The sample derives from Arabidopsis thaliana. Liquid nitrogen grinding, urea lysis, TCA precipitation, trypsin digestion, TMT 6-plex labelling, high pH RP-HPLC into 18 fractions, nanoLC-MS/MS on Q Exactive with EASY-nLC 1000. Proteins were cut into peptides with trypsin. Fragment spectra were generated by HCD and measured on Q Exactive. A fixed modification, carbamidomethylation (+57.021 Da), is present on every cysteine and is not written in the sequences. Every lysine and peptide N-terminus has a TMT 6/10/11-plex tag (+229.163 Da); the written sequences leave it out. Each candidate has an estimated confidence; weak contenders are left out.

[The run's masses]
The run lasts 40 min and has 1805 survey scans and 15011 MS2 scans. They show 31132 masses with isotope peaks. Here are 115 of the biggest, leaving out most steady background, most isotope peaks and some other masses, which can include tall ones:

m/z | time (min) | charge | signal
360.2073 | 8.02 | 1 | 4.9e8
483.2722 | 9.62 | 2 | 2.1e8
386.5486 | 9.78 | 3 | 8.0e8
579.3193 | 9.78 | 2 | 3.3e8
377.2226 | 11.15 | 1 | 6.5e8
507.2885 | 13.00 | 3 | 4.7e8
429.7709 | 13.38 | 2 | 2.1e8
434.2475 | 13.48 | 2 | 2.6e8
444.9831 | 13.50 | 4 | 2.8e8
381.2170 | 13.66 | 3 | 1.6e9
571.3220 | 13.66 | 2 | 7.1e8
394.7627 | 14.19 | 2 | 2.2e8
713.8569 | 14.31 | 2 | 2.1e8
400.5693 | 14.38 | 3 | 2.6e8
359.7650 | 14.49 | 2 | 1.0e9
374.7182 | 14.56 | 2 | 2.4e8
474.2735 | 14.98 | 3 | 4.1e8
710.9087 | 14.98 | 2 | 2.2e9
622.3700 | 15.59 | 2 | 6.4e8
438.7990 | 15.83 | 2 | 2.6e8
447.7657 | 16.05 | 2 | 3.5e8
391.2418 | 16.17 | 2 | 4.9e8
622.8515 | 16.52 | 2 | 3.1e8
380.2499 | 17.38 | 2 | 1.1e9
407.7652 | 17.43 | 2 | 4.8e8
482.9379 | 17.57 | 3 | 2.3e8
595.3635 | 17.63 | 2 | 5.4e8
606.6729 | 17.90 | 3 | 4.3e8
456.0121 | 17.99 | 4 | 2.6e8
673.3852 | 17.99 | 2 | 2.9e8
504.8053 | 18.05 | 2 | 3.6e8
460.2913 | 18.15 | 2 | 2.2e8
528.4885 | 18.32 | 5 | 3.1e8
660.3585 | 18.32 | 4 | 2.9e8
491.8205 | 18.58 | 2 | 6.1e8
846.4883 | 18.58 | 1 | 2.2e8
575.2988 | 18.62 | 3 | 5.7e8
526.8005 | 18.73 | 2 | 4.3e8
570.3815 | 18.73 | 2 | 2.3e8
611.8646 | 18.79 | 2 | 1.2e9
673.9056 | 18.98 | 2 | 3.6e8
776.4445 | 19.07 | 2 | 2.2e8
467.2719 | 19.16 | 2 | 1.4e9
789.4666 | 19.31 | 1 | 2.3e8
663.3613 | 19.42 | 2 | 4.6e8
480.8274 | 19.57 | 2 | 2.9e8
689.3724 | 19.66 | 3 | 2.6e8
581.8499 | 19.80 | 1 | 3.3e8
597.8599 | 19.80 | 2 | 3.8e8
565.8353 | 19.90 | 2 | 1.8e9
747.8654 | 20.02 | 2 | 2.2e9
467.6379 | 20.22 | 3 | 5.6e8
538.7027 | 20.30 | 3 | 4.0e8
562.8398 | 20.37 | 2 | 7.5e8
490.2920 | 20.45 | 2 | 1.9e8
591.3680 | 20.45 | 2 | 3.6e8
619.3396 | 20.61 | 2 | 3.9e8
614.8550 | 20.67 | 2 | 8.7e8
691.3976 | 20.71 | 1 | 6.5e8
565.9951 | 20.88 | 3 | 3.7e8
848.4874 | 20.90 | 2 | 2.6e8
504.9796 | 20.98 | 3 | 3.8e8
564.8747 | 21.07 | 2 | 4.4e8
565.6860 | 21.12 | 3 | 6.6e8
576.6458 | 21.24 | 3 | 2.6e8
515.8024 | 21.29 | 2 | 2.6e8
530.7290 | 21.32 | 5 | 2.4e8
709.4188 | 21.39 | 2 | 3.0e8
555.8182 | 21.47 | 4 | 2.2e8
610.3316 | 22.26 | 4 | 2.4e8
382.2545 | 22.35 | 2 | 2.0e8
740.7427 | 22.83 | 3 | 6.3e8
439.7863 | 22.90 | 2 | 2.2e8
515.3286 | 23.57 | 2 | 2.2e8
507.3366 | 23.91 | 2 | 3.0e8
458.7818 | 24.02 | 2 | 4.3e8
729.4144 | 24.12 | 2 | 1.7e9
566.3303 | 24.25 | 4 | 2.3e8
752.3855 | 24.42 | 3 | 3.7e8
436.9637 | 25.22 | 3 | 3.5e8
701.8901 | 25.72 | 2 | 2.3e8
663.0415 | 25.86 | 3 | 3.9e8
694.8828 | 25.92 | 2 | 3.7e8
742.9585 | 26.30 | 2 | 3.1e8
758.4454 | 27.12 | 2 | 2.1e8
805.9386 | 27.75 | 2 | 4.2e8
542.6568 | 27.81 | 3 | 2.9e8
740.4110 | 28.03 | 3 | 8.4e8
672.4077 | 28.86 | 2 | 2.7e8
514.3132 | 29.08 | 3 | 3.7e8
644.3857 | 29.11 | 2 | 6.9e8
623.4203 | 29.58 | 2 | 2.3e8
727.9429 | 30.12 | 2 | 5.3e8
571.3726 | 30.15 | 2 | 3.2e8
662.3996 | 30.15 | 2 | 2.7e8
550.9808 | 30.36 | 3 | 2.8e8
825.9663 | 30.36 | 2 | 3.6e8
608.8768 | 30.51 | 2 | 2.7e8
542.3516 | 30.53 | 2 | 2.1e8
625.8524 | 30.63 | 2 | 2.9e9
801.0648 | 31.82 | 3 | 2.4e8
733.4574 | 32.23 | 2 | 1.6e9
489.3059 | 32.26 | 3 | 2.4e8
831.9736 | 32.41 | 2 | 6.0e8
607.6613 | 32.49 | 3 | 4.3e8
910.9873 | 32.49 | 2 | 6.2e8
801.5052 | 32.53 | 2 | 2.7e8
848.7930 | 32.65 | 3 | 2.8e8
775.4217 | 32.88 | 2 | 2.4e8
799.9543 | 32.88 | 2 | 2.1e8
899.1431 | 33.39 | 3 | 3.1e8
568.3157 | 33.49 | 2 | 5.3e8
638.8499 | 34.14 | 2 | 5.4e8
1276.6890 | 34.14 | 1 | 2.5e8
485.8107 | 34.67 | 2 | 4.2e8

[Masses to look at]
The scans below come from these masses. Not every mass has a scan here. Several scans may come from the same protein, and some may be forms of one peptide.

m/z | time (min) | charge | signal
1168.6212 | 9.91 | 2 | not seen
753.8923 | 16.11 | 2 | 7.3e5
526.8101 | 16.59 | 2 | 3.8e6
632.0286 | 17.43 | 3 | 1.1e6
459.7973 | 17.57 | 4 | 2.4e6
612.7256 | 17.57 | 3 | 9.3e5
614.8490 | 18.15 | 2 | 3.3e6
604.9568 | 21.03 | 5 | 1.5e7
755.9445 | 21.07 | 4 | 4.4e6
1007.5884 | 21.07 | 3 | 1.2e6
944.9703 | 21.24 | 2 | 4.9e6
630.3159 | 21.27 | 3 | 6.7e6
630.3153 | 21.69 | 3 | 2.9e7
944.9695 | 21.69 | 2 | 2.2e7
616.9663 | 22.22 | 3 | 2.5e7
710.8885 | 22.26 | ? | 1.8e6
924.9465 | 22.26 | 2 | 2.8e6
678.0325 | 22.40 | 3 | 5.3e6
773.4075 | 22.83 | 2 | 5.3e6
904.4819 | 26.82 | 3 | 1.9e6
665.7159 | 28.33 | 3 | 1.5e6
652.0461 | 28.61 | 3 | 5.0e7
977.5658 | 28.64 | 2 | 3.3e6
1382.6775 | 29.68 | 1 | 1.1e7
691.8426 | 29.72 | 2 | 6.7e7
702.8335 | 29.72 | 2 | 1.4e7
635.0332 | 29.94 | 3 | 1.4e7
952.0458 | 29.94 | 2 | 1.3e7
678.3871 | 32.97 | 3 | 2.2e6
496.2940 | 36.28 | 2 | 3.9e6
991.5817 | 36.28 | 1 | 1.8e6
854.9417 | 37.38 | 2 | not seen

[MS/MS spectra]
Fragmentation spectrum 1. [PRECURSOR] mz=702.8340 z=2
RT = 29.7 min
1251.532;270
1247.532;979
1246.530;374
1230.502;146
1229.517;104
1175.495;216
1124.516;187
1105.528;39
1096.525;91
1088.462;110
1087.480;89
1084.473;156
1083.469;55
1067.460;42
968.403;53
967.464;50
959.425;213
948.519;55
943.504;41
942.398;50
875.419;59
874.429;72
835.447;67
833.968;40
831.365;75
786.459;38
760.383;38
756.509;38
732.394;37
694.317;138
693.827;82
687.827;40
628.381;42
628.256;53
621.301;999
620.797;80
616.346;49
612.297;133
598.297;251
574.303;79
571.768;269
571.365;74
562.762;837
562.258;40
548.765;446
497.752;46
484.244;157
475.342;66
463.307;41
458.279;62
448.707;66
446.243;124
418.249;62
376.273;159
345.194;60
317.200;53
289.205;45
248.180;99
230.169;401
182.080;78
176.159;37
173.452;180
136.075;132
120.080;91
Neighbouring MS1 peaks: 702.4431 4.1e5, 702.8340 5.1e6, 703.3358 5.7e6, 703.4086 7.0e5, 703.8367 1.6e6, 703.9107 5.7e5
Leading candidate: SEQWNVEVY with a sodium ion in place of a proton (+21.982 Da); the site is not settled (confidence 0.90)
What each peak is: 182.080 -> y1 +Y, 831.365 -> y6, 959.425 -> y7 +Q, 1088.462 -> y8 +E, 317.200 -> b1 +S, 446.243 -> b2 +E, 574.303 -> b3 +Q, 760.383 -> b4 +W, 874.429 -> b5 +N, 1124.516 -> b7 +VE[Cation:Na], 628.256 -> y5-17, 942.398 -> y7-17, 289.205 -> a1, 418.249 -> a2, 1096.525 -> a7, 693.827 -> precursor-18^2, 694.317 -> precursor-17^2, 136.075 -> Imm-Y, 230.169 -> tag ion

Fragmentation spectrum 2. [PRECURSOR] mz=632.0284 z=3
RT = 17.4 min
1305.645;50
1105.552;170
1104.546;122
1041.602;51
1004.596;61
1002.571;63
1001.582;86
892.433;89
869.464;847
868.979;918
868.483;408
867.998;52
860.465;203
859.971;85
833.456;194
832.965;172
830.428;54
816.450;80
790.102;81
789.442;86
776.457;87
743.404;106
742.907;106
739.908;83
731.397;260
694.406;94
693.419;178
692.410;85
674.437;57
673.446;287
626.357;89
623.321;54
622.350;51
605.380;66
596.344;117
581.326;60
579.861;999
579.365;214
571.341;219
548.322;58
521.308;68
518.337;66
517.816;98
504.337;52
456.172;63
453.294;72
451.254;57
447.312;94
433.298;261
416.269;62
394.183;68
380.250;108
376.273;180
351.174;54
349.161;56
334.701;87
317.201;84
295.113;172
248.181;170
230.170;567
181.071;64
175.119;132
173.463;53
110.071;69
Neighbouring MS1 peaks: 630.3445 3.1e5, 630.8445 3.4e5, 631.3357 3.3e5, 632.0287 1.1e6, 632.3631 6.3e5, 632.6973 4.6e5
Leading candidate: SVSEVEEKDGK (confidence 0.99)
What each peak is: 376.273 -> y1 +K, 433.298 -> y2 +G, 548.322 -> y3 +D, 453.294 -> y4^2 +K, 517.816 -> y5^2 +E, 739.908 -> y9^2, 789.442 -> y10^2 +V, 317.201 -> b1 +S, 416.269 -> b2 +V, 860.465 -> b6, 731.397 -> b9^2 +EKD, 626.357 -> precursor-17^3, 230.170 -> tag ion

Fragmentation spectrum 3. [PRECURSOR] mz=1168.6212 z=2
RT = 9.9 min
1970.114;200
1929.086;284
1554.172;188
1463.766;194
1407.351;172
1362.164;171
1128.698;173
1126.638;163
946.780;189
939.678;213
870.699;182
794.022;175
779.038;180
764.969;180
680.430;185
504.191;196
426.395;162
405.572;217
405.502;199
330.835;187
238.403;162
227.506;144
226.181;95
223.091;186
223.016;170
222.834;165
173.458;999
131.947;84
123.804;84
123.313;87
Leading candidate: unidentified

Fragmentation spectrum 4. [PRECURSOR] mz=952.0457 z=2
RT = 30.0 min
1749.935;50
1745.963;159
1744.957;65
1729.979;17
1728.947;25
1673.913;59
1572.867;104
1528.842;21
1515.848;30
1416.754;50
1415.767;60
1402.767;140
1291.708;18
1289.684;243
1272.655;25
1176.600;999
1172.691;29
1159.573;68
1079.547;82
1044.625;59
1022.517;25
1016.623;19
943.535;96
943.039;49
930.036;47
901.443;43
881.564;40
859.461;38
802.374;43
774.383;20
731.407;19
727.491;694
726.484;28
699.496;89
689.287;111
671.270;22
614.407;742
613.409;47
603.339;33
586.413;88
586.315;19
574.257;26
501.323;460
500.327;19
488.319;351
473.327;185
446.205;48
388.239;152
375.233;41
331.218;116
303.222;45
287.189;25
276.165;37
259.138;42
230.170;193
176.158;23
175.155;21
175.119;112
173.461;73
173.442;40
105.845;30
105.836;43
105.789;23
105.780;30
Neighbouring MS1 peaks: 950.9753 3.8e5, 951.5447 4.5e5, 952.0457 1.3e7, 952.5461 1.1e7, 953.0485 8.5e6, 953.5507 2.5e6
Leading candidate: TGLLLPGYQQDLVTR (confidence 0.99)
What each peak is: 175.119 -> y1 +R, 276.165 -> y2 +T, 375.233 -> y3 +V, 488.319 -> y4 +L, 603.339 -> y5 +D, 731.407 -> y6 +Q, 859.461 -> y7 +Q, 1022.517 -> y8 +Y, 1079.547 -> y9 +G, 1176.600 -> y10 +P, 1289.684 -> y11 +L, 1402.767 -> y12 +L, 1515.848 -> y13 +L, 1572.867 -> y14 +G, 331.218 -> b1 +T, 388.239 -> b2 +G, 501.323 -> b3 +L, 614.407 -> b4 +L, 727.491 -> b5 +L, 881.564 -> b7 +PG, 1044.625 -> b8 +Y, 1172.691 -> b9 +Q, 1415.767 -> b11 +QD, 1528.842 -> b12 +L, 259.138 -> y2-17, 586.315 -> y5-17, 1159.573 -> y10-17, 1272.655 -> y11-17, 303.222 -> a1, 473.327 -> a3, 586.413 -> a4, 699.496 -> a5, 943.039 -> precursor-18^2, 943.535 -> precursor-17^2, 446.205 -> int. PGYQ, 574.257 -> int. PGYQQ, 689.287 -> int. PGYQQD, 230.170 -> tag ion

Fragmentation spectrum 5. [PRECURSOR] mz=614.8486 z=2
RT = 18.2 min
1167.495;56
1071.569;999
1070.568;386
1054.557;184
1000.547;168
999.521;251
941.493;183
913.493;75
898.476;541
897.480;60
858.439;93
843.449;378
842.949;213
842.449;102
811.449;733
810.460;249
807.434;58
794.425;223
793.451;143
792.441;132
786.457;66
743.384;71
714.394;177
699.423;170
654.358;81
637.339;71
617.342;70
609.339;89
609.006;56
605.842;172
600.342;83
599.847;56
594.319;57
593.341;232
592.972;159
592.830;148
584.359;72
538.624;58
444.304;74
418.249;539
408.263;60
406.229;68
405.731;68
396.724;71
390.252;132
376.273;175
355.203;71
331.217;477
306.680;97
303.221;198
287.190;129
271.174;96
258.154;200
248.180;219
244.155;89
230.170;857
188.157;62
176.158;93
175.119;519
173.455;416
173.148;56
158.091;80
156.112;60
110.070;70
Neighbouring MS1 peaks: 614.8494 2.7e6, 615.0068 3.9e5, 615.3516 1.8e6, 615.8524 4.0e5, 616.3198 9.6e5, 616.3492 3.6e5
Leading candidate: TSPPPTMLR (confidence 0.99)
What each peak is: 175.119 -> y1 +R, 617.342 -> y5, 714.394 -> y6 +P, 811.449 -> y7 +P, 406.229 -> y7^2, 898.476 -> y8 +S, 331.217 -> b1 +T, 418.249 -> b2 +S, 810.460 -> b6, 941.493 -> b7 +M, 158.091 -> y1-17, 271.174 -> y2-17, 794.425 -> y7-17, 792.441 -> b6-18, 303.221 -> a1, 390.252 -> a2, 913.493 -> a7, 605.842 -> precursor-18^2, 637.339 -> int. PPPTML, 230.170 -> tag ion

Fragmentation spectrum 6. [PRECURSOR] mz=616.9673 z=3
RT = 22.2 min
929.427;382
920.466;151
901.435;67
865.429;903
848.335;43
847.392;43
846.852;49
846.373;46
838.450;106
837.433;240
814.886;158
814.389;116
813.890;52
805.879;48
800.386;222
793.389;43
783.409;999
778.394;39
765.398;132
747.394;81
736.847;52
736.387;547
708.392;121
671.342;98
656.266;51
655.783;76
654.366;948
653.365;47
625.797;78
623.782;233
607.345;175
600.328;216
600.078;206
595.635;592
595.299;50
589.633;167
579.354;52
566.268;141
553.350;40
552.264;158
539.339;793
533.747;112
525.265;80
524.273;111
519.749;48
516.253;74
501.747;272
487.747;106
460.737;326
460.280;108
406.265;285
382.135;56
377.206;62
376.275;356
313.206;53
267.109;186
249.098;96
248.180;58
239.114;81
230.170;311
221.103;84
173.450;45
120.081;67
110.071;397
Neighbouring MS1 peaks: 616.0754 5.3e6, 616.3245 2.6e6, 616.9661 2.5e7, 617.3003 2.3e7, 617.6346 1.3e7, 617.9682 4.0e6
Leading candidate: M[Oxidation]FFEEHEDYK (confidence 0.99)
What each peak is: 376.275 -> y1 +K, 539.339 -> y2 +Y, 654.366 -> y3 +D, 783.409 -> y4 +E, 920.466 -> y5 +H, 460.737 -> y5^2, 736.847 -> y9^2, 377.206 -> b1 +M[Oxidation], 524.273 -> b2 +F, 671.342 -> b3 +F, 800.386 -> b4 +E, 929.427 -> b5 +E, 533.747 -> b6^2 +H, 655.783 -> b8^2 +ED, 765.398 -> y4-18, 516.253 -> y6-18^2, 607.345 -> b3-64, 736.387 -> b4-64, 865.429 -> b5-64, 901.435 -> a5, 595.635 -> precursor-64^3, 239.114 -> int. EH-28, 249.098 -> int. EH-18, 267.109 -> int. EH, 382.135 -> int. HED, 110.071 -> Imm-H, 120.081 -> Imm-F, 230.170 -> tag ion

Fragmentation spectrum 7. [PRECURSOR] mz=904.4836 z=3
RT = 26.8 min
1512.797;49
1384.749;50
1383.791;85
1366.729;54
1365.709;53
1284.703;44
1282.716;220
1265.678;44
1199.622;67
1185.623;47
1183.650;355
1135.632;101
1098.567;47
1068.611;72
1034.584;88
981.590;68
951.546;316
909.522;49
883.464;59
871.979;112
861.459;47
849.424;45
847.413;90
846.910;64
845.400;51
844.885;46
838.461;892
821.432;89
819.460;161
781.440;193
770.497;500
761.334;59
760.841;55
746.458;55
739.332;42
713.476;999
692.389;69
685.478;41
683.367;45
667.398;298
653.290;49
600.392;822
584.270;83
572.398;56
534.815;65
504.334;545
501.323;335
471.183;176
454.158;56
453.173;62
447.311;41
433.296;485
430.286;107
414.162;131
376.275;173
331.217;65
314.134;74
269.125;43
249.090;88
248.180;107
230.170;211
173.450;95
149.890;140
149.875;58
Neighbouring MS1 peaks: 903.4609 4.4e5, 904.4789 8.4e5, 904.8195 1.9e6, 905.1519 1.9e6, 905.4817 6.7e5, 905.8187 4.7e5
Leading candidate: TVAVIGPNSDVTETM[Oxidation]IGNYAGK (confidence 0.99)
What each peak is: 376.275 -> y1 +K, 433.296 -> y2 +G, 504.334 -> y3 +A, 667.398 -> y4 +Y, 781.440 -> y5 +N, 838.461 -> y6 +G, 951.546 -> y7 +I, 1199.622 -> y9 +TM[Oxidation], 331.217 -> b1 +T, 430.286 -> b2 +V, 501.323 -> b3 +A, 600.392 -> b4 +V, 713.476 -> b5 +I, 770.497 -> b6 +G, 981.590 -> b8 +PN, 1183.650 -> b10 +SD, 1282.716 -> b11 +V, 1512.797 -> b13 +TE, 821.432 -> y6-17, 1034.584 -> y8-64, 1135.632 -> y9-64, 1366.729 -> b12-17, 572.398 -> a4, 685.478 -> a5, 249.090 -> int. TM[Oxidation], 269.125 -> int. GPN, 414.162 -> int. PNSD, 230.170 -> tag ion

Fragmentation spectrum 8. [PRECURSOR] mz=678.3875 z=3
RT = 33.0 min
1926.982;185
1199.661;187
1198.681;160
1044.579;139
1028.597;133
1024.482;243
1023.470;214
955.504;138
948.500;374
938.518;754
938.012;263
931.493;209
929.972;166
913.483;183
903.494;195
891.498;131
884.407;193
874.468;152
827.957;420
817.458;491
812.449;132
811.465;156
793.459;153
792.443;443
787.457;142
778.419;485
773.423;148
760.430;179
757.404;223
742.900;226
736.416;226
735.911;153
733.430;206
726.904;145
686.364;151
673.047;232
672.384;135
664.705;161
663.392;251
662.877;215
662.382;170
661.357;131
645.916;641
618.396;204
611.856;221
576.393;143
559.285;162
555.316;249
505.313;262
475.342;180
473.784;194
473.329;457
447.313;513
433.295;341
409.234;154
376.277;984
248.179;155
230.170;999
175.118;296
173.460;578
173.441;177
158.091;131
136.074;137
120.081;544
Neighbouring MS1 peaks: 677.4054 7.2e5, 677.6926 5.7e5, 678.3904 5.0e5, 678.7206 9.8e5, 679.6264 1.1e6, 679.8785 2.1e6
Leading candidate: TEKEYLTFLAGFR (confidence 0.99)
What each peak is: 175.118 -> y1 +R, 787.457 -> y11^2, 473.784 -> b4^2, 555.316 -> b5^2 +Y, 611.856 -> b6^2 +L, 662.382 -> b7^2 +T, 735.911 -> b8^2 +F, 792.443 -> b9^2 +L, 158.091 -> y1-17, 726.904 -> b8-18^2, 672.384 -> precursor-18^3, 120.081 -> Imm-F, 136.074 -> Imm-Y, 230.170 -> tag ion, 736.416 -> b8^2+i

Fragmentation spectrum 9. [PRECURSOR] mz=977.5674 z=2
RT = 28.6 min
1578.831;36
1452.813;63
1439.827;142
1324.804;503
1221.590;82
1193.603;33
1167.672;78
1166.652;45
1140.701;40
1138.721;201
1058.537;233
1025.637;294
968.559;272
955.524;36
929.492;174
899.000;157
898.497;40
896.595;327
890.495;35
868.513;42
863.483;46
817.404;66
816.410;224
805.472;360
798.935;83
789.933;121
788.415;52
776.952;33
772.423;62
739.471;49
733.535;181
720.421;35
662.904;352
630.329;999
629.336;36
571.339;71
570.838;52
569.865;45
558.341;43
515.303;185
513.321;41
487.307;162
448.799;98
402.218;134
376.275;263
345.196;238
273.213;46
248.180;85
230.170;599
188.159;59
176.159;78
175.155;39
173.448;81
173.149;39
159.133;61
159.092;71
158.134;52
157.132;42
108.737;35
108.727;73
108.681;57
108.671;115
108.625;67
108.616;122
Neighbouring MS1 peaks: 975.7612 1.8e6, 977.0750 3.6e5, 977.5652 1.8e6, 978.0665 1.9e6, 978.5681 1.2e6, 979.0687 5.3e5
Leading candidate: DGIDWLEYKK (confidence 0.99)
What each peak is: 376.275 -> y1 +K, 733.535 -> y2 +K, 896.595 -> y3 +Y, 1025.637 -> y4 +E, 1138.721 -> y5 +L, 569.865 -> y5^2, 1324.804 -> y6 +W, 662.904 -> y6^2, 1439.827 -> y7 +D, 720.421 -> y7^2, 776.952 -> y8^2 +I, 805.472 -> y9^2 +G, 345.196 -> b1 +D, 402.218 -> b2 +G, 515.303 -> b3 +I, 630.329 -> b4 +D, 816.410 -> b5 +W, 929.492 -> b6 +L, 1058.537 -> b7 +E, 1221.590 -> b8 +Y, 789.933 -> b9^2 +K, 487.307 -> a3, 788.415 -> a5, 1193.603 -> a8, 968.559 -> precursor-18^2, 159.092 -> Imm-W, 230.170 -> tag ion

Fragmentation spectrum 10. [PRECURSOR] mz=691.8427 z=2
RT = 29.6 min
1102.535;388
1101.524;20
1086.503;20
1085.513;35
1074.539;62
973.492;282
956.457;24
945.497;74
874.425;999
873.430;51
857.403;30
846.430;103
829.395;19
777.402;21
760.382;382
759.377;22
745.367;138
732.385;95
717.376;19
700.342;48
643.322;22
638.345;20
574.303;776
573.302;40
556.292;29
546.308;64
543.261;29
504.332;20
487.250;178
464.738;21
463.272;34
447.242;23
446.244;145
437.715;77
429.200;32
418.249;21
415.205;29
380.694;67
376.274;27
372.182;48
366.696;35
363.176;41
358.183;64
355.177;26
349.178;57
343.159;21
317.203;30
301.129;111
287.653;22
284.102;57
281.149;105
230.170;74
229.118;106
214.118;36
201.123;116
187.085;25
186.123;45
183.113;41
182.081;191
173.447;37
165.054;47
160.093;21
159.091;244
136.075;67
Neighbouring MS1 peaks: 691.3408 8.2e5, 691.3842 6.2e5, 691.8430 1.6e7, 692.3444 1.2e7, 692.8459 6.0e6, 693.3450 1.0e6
Against scan 1, this peptide measures about 21.98 Da lighter. Recurring here: that scan's b1, b2, b3, b4, b5 and y1. Moved by the same mass: that scan's b7 to 1102.535.
Leading candidate: SEQWNVEVY (confidence 0.99)
What each peak is: 182.081 -> y1 +Y, 281.149 -> y2 +V, 317.203 -> b1 +S, 446.244 -> b2 +E, 574.303 -> b3 +Q, 760.382 -> b4 +W, 874.425 -> b5 +N, 973.492 -> b6 +V, 1102.535 -> b7 +E, 556.292 -> b3-18, 857.403 -> b5-17, 956.457 -> b6-17, 1085.513 -> b7-17, 418.249 -> a2, 546.308 -> a3, 732.385 -> a4, 846.430 -> a5, 945.497 -> a6, 1074.539 -> a7, 186.123 -> int. NV-28, 201.123 -> int. VE-28, 214.118 -> int. NV, 229.118 -> int. VE, 301.129 -> int. WN, 343.159 -> int. NVE, 136.075 -> Imm-Y, 159.091 -> Imm-W, 230.170 -> tag ion, 160.093 -> Imm-W+i

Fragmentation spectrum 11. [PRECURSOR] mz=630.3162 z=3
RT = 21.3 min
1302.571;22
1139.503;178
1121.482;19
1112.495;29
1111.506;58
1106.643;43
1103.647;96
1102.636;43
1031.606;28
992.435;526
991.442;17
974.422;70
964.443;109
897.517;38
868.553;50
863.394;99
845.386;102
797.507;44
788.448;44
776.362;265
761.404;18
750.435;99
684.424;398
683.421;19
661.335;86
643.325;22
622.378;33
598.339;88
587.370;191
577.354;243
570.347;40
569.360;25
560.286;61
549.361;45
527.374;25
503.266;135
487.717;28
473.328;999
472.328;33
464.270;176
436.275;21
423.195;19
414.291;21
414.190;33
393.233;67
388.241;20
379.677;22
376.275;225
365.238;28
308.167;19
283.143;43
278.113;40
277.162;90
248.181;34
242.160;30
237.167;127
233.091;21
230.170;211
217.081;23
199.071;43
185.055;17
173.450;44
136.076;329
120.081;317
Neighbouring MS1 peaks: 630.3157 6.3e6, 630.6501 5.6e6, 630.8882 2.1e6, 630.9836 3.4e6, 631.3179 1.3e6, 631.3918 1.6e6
Leading candidate: GTN[Deamidated]GTDSEFYNPK (confidence 0.99)
What each peak is: 376.275 -> y1 +K, 473.328 -> y2 +P, 237.167 -> y2^2, 587.370 -> y3 +N, 750.435 -> y4 +Y, 388.241 -> b2 +GT, 503.266 -> b3 +N[Deamidated], 560.286 -> b4 +G, 661.335 -> b5 +T, 776.362 -> b6 +D, 863.394 -> b7 +S, 992.435 -> b8 +E, 1139.503 -> b9 +F, 1302.571 -> b10 +Y, 569.360 -> y3-18, 570.347 -> y3-17, 643.325 -> b5-18, 845.386 -> b7-18, 974.422 -> b8-18, 964.443 -> a8, 1111.506 -> a9, 199.071 -> int. TN[Deamidated]-18, 217.081 -> int. TN[Deamidated], 278.113 -> int. YN, 120.081 -> Imm-F, 136.076 -> Imm-Y, 230.170 -> tag ion

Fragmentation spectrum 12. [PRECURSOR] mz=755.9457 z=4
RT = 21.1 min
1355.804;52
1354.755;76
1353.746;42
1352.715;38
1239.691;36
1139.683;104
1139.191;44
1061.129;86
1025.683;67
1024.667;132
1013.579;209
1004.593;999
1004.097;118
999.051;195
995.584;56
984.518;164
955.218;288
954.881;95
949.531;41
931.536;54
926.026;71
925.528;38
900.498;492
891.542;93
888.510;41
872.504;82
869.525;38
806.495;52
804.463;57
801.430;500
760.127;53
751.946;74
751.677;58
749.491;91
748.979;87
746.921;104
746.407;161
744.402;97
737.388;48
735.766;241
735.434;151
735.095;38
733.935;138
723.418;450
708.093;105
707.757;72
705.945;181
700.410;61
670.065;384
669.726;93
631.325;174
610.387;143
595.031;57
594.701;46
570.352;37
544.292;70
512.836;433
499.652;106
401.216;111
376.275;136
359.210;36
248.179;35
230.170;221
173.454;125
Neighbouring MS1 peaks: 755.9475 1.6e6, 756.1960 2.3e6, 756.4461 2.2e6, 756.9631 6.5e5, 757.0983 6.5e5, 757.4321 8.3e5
Leading candidate: EGQSIGVIPEGIDKN[Deamidated]GKPHK (confidence 0.99)
What each peak is: 376.275 -> y1 +K, 610.387 -> y3 +PH, 1024.667 -> y5 +GK, 512.836 -> y5^2, 1139.683 -> y6 +N[Deamidated], 570.352 -> y6^2, 748.979 -> y7^2 +K, 499.652 -> y7^3, 806.495 -> y8^2 +D, 891.542 -> y10^2 +GI, 594.701 -> y10^3, 1004.593 -> y12^2 +PE, 670.065 -> y12^3, 1061.129 -> y13^2 +I, 707.757 -> y13^3, 1139.191 -> y15^2 +GV, 359.210 -> b1 +E, 544.292 -> b3 +GQ, 631.325 -> b4 +S, 744.402 -> b5 +I, 801.430 -> b6 +G, 900.498 -> b7 +V, 1013.579 -> b8 +I, 1239.691 -> b10 +PE, 999.051 -> b15^2, 804.463 -> b17^3 +GK, 995.584 -> b8-18, 872.504 -> a7, 751.677 -> precursor-17^4, 230.170 -> tag ion, 595.031 -> y10^3+i, 708.093 -> y13^3+i

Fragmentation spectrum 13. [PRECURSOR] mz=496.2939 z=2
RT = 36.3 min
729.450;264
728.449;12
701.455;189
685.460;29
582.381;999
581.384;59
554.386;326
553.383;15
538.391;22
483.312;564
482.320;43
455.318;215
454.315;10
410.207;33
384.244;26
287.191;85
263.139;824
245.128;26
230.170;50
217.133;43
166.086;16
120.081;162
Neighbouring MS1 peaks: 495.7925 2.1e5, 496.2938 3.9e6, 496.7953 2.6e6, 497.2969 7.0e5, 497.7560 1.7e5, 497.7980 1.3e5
Leading candidate: GPVVFPF (confidence 0.99)
What each peak is: 166.086 -> y1 +F, 263.139 -> y2 +P, 410.207 -> y3 +F, 287.191 -> b1 +G, 384.244 -> b2 +P, 483.312 -> b3 +V, 582.381 -> b4 +V, 729.450 -> b5 +F, 245.128 -> y2-18, 455.318 -> a3, 554.386 -> a4, 701.455 -> a5, 120.081 -> Imm-F, 230.170 -> tag ion

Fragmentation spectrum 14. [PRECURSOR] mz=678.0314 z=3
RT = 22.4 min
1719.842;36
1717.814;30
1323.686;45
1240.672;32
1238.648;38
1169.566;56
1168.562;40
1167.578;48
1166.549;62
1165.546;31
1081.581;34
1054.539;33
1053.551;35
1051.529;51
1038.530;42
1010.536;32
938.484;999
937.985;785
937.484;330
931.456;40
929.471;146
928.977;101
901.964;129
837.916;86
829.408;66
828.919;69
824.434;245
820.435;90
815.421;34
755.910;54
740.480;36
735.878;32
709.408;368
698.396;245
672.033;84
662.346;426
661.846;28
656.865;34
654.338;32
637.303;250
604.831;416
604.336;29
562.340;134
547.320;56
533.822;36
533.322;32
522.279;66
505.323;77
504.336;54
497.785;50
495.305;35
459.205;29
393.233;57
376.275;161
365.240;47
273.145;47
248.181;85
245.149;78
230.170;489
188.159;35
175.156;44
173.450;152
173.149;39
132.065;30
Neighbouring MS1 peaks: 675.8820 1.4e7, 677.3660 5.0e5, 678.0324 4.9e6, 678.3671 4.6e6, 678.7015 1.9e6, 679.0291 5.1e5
Leading candidate: YEDKVDDFGEK (confidence 0.99)
What each peak is: 376.275 -> y1 +K, 505.323 -> y2 +E, 562.340 -> y3 +G, 709.408 -> y4 +F, 824.434 -> y5 +D, 1038.530 -> y7 +VD, 698.396 -> y8^2 +K, 755.910 -> y9^2 +D, 820.435 -> y10^2 +E, 393.233 -> b1 +Y, 522.279 -> b2 +E, 637.303 -> b3 +D, 497.785 -> b4^2 +K, 547.320 -> b5^2 +V, 604.831 -> b6^2 +D, 1323.686 -> b7 +D, 662.346 -> b7^2, 735.878 -> b8^2 +F, 828.919 -> b10^2 +GE, 365.240 -> a1, 672.033 -> precursor-18^3, 230.170 -> tag ion

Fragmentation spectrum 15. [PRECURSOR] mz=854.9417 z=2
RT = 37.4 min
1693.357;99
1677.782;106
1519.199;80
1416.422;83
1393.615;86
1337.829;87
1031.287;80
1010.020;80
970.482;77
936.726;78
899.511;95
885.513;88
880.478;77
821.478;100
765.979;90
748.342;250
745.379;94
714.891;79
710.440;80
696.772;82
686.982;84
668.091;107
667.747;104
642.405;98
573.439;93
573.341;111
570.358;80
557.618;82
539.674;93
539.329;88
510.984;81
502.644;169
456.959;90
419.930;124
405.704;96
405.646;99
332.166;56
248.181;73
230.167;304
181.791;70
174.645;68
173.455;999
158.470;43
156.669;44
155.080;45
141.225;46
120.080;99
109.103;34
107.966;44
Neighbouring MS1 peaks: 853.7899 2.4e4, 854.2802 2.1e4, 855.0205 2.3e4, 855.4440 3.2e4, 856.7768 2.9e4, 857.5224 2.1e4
Leading candidate: no reliable match

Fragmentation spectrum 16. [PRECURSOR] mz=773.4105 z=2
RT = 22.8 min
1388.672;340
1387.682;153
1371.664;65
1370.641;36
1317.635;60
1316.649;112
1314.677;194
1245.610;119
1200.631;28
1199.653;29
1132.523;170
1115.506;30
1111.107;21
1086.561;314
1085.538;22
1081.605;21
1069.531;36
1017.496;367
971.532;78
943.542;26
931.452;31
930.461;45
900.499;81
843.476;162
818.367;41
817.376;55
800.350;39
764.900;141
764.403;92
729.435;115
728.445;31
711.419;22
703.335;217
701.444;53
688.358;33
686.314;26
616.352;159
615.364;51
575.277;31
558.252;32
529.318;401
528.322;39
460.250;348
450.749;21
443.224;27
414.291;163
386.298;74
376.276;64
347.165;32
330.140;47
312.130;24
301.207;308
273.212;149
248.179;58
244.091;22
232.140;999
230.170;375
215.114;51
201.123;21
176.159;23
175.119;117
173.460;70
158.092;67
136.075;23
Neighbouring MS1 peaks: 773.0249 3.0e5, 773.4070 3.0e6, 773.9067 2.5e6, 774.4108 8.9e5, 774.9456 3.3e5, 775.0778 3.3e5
Leading candidate: AIN[Deamidated]SLNGADLDGR (confidence 0.99)
What each peak is: 175.119 -> y1 +R, 232.140 -> y2 +G, 347.165 -> y3 +D, 460.250 -> y4 +L, 575.277 -> y5 +D, 703.335 -> y7 +GA, 817.376 -> y8 +N, 930.461 -> y9 +L, 1017.496 -> y10 +S, 1132.523 -> y11 +N[Deamidated], 1245.610 -> y12 +I, 301.207 -> b1 +A, 414.291 -> b2 +I, 529.318 -> b3 +N[Deamidated], 616.352 -> b4 +S, 729.435 -> b5 +L, 843.476 -> b6 +N, 900.499 -> b7 +G, 971.532 -> b8 +A, 1086.561 -> b9 +D, 1199.653 -> b10 +L, 1314.677 -> b11 +D, 158.092 -> y1-17, 215.114 -> y2-17, 330.140 -> y3-17, 443.224 -> y4-17, 558.252 -> y5-17, 686.314 -> y7-17, 800.350 -> y8-17, 711.419 -> b5-18, 1069.531 -> b9-17, 273.212 -> a1, 386.298 -> a2, 943.542 -> a8, 764.403 -> precursor-18^2, 764.900 -> precursor-17^2, 201.123 -> int. SL, 244.091 -> int. GAD, 230.170 -> tag ion

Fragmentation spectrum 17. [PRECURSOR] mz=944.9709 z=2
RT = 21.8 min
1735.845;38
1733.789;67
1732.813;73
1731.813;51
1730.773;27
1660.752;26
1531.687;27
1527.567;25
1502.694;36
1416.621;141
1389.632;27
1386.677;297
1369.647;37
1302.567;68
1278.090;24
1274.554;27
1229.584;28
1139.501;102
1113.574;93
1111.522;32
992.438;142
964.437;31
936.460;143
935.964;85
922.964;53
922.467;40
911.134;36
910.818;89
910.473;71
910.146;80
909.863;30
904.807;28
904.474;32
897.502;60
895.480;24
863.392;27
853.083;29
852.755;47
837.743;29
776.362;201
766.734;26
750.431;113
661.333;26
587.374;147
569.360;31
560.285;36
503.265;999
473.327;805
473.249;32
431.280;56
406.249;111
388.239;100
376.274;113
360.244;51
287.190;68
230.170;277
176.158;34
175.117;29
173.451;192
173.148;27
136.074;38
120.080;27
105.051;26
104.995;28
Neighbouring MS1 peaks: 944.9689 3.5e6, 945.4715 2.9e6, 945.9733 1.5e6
Same neutral mass as scan 11, at another charge. Recurring here: scan 11's b7, b8, b9, b10, y1, y2, y3 and y4.
Leading candidate: GTN[Deamidated]GTDSEFYNPK (confidence 0.99)
What each peak is: 376.274 -> y1 +K, 473.327 -> y2 +P, 587.374 -> y3 +N, 750.431 -> y4 +Y, 897.502 -> y5 +F, 1113.574 -> y7 +SE, 1386.677 -> y10 +GTD, 287.190 -> b1 +G, 388.239 -> b2 +T, 503.265 -> b3 +N[Deamidated], 560.285 -> b4 +G, 661.333 -> b5 +T, 776.362 -> b6 +D, 863.392 -> b7 +S, 992.438 -> b8 +E, 1139.501 -> b9 +F, 1302.567 -> b10 +Y, 1416.621 -> b11 +N, 569.360 -> y3-18, 1369.647 -> y10-17, 360.244 -> a2, 964.437 -> a8, 935.964 -> precursor-18^2, 936.460 -> precursor-17^2, 120.080 -> Imm-F, 136.074 -> Imm-Y, 230.170 -> tag ion

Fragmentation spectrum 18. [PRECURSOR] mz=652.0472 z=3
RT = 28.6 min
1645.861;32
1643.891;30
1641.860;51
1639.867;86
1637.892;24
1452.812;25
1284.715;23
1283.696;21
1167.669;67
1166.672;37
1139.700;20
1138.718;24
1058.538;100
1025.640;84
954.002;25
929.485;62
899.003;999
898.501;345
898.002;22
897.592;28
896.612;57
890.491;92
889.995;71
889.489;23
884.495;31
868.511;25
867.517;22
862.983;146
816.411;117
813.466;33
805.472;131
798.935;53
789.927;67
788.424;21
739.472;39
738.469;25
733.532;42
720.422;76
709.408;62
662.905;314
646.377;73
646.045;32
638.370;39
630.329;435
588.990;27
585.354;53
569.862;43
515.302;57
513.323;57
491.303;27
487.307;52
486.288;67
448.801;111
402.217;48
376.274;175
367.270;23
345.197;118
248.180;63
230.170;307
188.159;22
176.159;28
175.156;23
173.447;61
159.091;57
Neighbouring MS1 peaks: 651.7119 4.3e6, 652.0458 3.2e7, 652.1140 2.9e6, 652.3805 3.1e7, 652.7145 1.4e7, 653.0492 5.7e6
Same neutral mass as scan 9, in a different charge state and at about the same time. Recurring here: that scan's y1, y2, y4, y5, y5^2, y6^2, y7^2 and y9^2.
Leading candidate: DGIDWLEYKK (confidence 0.99)
What each peak is: 376.274 -> y1 +K, 733.532 -> y2 +K, 367.270 -> y2^2, 448.801 -> y3^2 +Y, 1025.640 -> y4 +E, 513.323 -> y4^2, 1138.718 -> y5 +L, 569.862 -> y5^2, 662.905 -> y6^2 +W, 720.422 -> y7^2 +D, 805.472 -> y9^2 +GI, 345.197 -> b1 +D, 402.217 -> b2 +G, 515.302 -> b3 +I, 630.329 -> b4 +D, 816.411 -> b5 +W, 929.485 -> b6 +L, 1058.538 -> b7 +E, 789.927 -> b9^2 +YK, 487.307 -> a3, 646.045 -> precursor-18^3, 646.377 -> precursor-17^3, 159.091 -> Imm-W, 230.170 -> tag ion

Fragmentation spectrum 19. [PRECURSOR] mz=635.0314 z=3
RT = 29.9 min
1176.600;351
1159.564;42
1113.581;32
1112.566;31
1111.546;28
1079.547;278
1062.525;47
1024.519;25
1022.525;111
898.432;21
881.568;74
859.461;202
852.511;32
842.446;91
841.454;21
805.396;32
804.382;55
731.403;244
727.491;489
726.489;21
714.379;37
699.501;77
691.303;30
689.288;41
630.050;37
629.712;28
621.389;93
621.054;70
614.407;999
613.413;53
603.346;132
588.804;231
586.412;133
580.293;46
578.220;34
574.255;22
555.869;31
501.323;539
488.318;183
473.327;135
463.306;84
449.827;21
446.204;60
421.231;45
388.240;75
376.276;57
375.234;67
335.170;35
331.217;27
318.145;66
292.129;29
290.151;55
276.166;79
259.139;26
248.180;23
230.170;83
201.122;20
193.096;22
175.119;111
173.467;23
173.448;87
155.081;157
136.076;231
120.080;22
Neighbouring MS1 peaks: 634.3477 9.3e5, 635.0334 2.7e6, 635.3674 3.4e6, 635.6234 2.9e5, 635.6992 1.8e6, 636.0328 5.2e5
Same neutral mass as scan 4, in a different charge state and at about the same time. Recurring here: scan 4's y3, y4, y5, y6, y7, y8, y9 and y10.
Leading candidate: TGLLLPGYQQDLVTR (confidence 0.99)
What each peak is: 175.119 -> y1 +R, 276.166 -> y2 +T, 375.234 -> y3 +V, 488.318 -> y4 +L, 603.346 -> y5 +D, 731.403 -> y6 +Q, 859.461 -> y7 +Q, 1022.525 -> y8 +Y, 1079.547 -> y9 +G, 1176.600 -> y10 +P, 588.804 -> y10^2, 331.217 -> b1 +T, 388.240 -> b2 +G, 501.323 -> b3 +L, 614.407 -> b4 +L, 727.491 -> b5 +L, 881.568 -> b7 +PG, 259.139 -> y2-17, 714.379 -> y6-17, 841.454 -> y7-18, 421.231 -> y7-18^2, 1062.525 -> y9-17, 1159.564 -> y10-17, 580.293 -> y10-17^2, 473.327 -> a3, 586.412 -> a4, 699.501 -> a5, 155.081 -> int. PG, 201.122 -> int. VT, 292.129 -> int. YQ, 318.145 -> int. PGY, 446.204 -> int. PGYQ, 689.288 -> int. PGYQQD, 136.076 -> Imm-Y, 230.170 -> tag ion

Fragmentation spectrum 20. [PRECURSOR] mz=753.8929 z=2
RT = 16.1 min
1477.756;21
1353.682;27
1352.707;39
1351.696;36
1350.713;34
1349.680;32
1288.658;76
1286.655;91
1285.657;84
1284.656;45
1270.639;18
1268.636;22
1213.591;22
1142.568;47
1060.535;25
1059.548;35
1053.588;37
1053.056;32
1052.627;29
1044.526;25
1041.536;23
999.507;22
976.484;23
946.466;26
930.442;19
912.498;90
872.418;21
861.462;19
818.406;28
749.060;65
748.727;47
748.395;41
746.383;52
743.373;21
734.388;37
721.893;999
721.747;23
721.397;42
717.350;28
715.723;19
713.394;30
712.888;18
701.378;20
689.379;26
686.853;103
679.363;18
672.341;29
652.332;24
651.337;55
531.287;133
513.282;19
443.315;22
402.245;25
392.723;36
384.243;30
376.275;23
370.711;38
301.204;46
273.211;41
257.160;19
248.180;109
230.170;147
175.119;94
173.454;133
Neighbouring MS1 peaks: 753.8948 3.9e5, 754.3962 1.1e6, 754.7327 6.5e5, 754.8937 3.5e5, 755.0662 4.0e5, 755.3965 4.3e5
Leading candidate: AM[Oxidation]LQTADEQVR (confidence 0.99)
What each peak is: 175.119 -> y1 +R, 402.245 -> y3 +QV, 531.287 -> y4 +E, 717.350 -> y6 +AD, 818.406 -> y7 +T, 946.466 -> y8 +Q, 1059.548 -> y9 +L, 301.204 -> b1 +A, 689.379 -> b4 +M[Oxidation]LQ, 861.462 -> b6 +TA, 976.484 -> b7 +D, 257.160 -> y2-17, 513.282 -> y4-18, 1041.536 -> y9-18, 384.243 -> b2-64, 912.498 -> b7-64, 273.211 -> a1, 721.893 -> precursor-64^2, 230.170 -> tag ion

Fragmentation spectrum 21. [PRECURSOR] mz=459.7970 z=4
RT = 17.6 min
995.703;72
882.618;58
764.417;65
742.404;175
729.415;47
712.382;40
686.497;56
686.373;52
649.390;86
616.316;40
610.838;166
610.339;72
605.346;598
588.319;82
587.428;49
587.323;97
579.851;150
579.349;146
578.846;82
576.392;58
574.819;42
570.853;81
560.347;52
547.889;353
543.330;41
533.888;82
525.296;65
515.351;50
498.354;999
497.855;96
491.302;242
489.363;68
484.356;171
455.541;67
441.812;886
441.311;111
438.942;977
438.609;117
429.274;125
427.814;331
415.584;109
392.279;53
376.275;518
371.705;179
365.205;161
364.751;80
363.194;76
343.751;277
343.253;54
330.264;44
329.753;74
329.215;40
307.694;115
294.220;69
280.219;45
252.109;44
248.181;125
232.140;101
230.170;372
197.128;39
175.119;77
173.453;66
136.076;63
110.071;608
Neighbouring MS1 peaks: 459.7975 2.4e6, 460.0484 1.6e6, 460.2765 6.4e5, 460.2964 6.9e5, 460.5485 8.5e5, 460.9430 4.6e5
Leading candidate: KVPVLVHNDK (confidence 0.99)
What each peak is: 376.275 -> y1 +K, 491.302 -> y2 +D, 605.346 -> y3 +N, 742.404 -> y4 +H, 371.705 -> y4^2, 587.428 -> b1 +K, 294.220 -> b1^2, 686.497 -> b2 +V, 343.751 -> b2^2, 392.279 -> b3^2 +P, 882.618 -> b4 +V, 441.812 -> b4^2, 995.703 -> b5 +L, 498.354 -> b5^2, 547.889 -> b6^2 +V, 588.319 -> y3-17, 363.194 -> y4-17^2, 455.541 -> precursor-17^4, 197.128 -> int. VP, 252.109 -> int. HN, 110.071 -> Imm-H, 230.170 -> tag ion

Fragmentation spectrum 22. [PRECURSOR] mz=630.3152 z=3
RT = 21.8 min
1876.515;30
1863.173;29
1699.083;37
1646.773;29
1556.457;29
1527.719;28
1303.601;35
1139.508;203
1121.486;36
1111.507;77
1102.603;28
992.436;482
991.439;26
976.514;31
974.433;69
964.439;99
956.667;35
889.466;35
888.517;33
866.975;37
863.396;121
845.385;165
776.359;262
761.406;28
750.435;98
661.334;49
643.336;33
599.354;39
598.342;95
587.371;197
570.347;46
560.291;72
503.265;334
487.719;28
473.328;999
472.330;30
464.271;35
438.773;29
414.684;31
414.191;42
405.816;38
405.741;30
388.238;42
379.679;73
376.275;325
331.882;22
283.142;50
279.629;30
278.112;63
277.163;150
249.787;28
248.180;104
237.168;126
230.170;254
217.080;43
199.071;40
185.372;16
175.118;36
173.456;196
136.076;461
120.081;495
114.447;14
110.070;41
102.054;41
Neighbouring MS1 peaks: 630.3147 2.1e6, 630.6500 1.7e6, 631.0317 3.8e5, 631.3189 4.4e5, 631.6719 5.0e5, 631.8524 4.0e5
The same precursor as scan 11. Shared peaks include scan 11's b7, b8, b9, y1, y2, y2^2, y3 and y4.
Leading candidate: GTN[Deamidated]GTDSEFYNPK (confidence 0.99)
What each peak is: 376.275 -> y1 +K, 473.328 -> y2 +P, 237.168 -> y2^2, 587.371 -> y3 +N, 750.435 -> y4 +Y, 388.238 -> b2 +GT, 503.265 -> b3 +N[Deamidated], 560.291 -> b4 +G, 661.334 -> b5 +T, 776.359 -> b6 +D, 863.396 -> b7 +S, 992.436 -> b8 +E, 1139.508 -> b9 +F, 570.347 -> y3-17, 845.385 -> b7-18, 974.433 -> b8-18, 1121.486 -> b9-18, 964.439 -> a8, 1111.507 -> a9, 199.071 -> int. TN[Deamidated]-18, 217.080 -> int. TN[Deamidated], 278.112 -> int. YN, 102.054 -> Imm-E, 120.081 -> Imm-F, 136.076 -> Imm-Y, 230.170 -> tag ion

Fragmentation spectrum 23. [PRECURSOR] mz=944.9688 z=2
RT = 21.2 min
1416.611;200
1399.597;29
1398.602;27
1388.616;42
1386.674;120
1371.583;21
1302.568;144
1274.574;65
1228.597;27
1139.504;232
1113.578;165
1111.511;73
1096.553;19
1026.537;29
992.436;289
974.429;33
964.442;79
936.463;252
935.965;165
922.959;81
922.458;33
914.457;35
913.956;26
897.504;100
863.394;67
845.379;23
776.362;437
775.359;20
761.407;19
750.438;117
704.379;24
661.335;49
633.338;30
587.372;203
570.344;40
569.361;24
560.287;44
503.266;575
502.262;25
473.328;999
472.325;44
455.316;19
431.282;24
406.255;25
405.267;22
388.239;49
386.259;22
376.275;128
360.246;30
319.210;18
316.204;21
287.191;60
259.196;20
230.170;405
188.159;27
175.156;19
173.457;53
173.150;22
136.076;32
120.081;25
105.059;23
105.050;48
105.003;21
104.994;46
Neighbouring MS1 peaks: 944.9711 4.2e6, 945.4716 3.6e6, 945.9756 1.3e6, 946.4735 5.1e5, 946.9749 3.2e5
The same neutral mass as scan 22, in a different charge state. The peaks in common include that scan's b6, b7, b8, b9, y1, y2, y3 and y4.
Leading candidate: GTN[Deamidated]GTDSEFYNPK (confidence 0.99)
What each peak is: 376.275 -> y1 +K, 473.328 -> y2 +P, 587.372 -> y3 +N, 750.438 -> y4 +Y, 897.504 -> y5 +F, 1026.537 -> y6 +E, 1113.578 -> y7 +S, 1228.597 -> y8 +D, 1386.674 -> y10 +GT, 287.191 -> b1 +G, 388.239 -> b2 +T, 503.266 -> b3 +N[Deamidated], 560.287 -> b4 +G, 661.335 -> b5 +T, 776.362 -> b6 +D, 863.394 -> b7 +S, 992.436 -> b8 +E, 1139.504 -> b9 +F, 1302.568 -> b10 +Y, 1416.611 -> b11 +N, 455.316 -> y2-18, 569.361 -> y3-18, 570.344 -> y3-17, 1096.553 -> y7-17, 845.379 -> b7-18, 974.429 -> b8-18, 1398.602 -> b11-18, 259.196 -> a1, 360.246 -> a2, 633.338 -> a5, 964.442 -> a8, 1111.511 -> a9, 1274.574 -> a10, 1388.616 -> a11, 935.965 -> precursor-18^2, 936.463 -> precursor-17^2, 120.081 -> Imm-F, 136.076 -> Imm-Y, 230.170 -> tag ion, 1399.597 -> b11-18+i

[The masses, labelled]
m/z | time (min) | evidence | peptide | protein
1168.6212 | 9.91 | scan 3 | unlabelled | -
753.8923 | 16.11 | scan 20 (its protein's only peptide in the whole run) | AM[Oxidation]LQTADEQVR | GAUT1 (rests on one peptide)
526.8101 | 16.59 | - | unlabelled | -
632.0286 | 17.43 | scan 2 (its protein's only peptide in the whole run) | SVSEVEEKDGK | At5g22020 (Q9C586) (rests on one peptide)
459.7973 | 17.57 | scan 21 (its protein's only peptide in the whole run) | KVPVLVHNDK | GSTU1 (or a close relative) (rests on one peptide)
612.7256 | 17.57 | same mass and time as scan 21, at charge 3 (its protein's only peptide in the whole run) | KVPVLVHNDK | GSTU1 (or a close relative) (rests on one peptide)
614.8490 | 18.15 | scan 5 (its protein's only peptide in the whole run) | TSPPPTMLR | LPAT2 (rests on one peptide)
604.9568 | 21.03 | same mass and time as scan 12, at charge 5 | EGQSIGVIPEGIDKN[Deamidated]GKPHK | LFNR1
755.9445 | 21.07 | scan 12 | EGQSIGVIPEGIDKN[Deamidated]GKPHK | LFNR1
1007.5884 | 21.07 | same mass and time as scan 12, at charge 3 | EGQSIGVIPEGIDKN[Deamidated]GKPHK | LFNR1
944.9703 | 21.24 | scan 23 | GTN[Deamidated]GTDSEFYNPK | At3g63540
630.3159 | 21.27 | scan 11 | GTN[Deamidated]GTDSEFYNPK | At3g63540
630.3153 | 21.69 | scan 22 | GTN[Deamidated]GTDSEFYNPK | At3g63540
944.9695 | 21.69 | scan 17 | GTN[Deamidated]GTDSEFYNPK | At3g63540
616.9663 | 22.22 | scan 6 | M[Oxidation]FFEEHEDYK | LFNR1
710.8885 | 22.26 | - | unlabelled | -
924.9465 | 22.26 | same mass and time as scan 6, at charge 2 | M[Oxidation]FFEEHEDYK | LFNR1
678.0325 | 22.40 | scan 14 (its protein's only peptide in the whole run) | YEDKVDDFGEK | RTNLB3 (rests on one peptide)
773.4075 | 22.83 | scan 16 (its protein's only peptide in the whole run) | AIN[Deamidated]SLNGADLDGR | CP29A (rests on one peptide)
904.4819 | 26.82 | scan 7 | TVAVIGPNSDVTETM[Oxidation]IGNYAGK | BXL1
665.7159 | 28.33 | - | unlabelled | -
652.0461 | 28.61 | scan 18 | DGIDWLEYKK | LFNR1
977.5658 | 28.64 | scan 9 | DGIDWLEYKK | LFNR1
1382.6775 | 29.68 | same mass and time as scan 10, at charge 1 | SEQWNVEVY | LFNR1
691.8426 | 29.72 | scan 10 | SEQWNVEVY | LFNR1
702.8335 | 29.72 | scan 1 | SEQWNVEVY with a sodium ion in place of a proton (+21.982 Da); the site is not settled | LFNR1
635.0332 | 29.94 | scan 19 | TGLLLPGYQQDLVTR | BXL1
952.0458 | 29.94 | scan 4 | TGLLLPGYQQDLVTR | BXL1
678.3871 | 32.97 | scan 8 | TEKEYLTFLAGFR | At3g63540
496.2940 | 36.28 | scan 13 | GPVVFPF | BXL1
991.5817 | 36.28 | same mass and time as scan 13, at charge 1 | GPVVFPF | BXL1
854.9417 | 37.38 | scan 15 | unlabelled | -

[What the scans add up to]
- Scans 1, 6, 9, 10, 12 and 18: 4 peptides of Ferredoxin--NADP reductase, leaf isozyme 1, chloroplastic (LFNR1, Q9FKW6). These scans cover residues 118-137, 230-239, 338-347 and 352-360 of its 360 residues.
- Scans 4, 7, 13 and 19: 3 peptides of Beta-D-xylosidase 1 (BXL1, Q9FGY1). These scans cover residues 419-440, 505-519 and 616-622 of its 774 residues.
- Scans 8, 11, 17, 22 and 23: 2 peptides of Thylakoid lumenal 19 kDa protein, chloroplastic (At3g63540, P82658). These scans cover residues 105-117 and 120-132 of its 229 residues.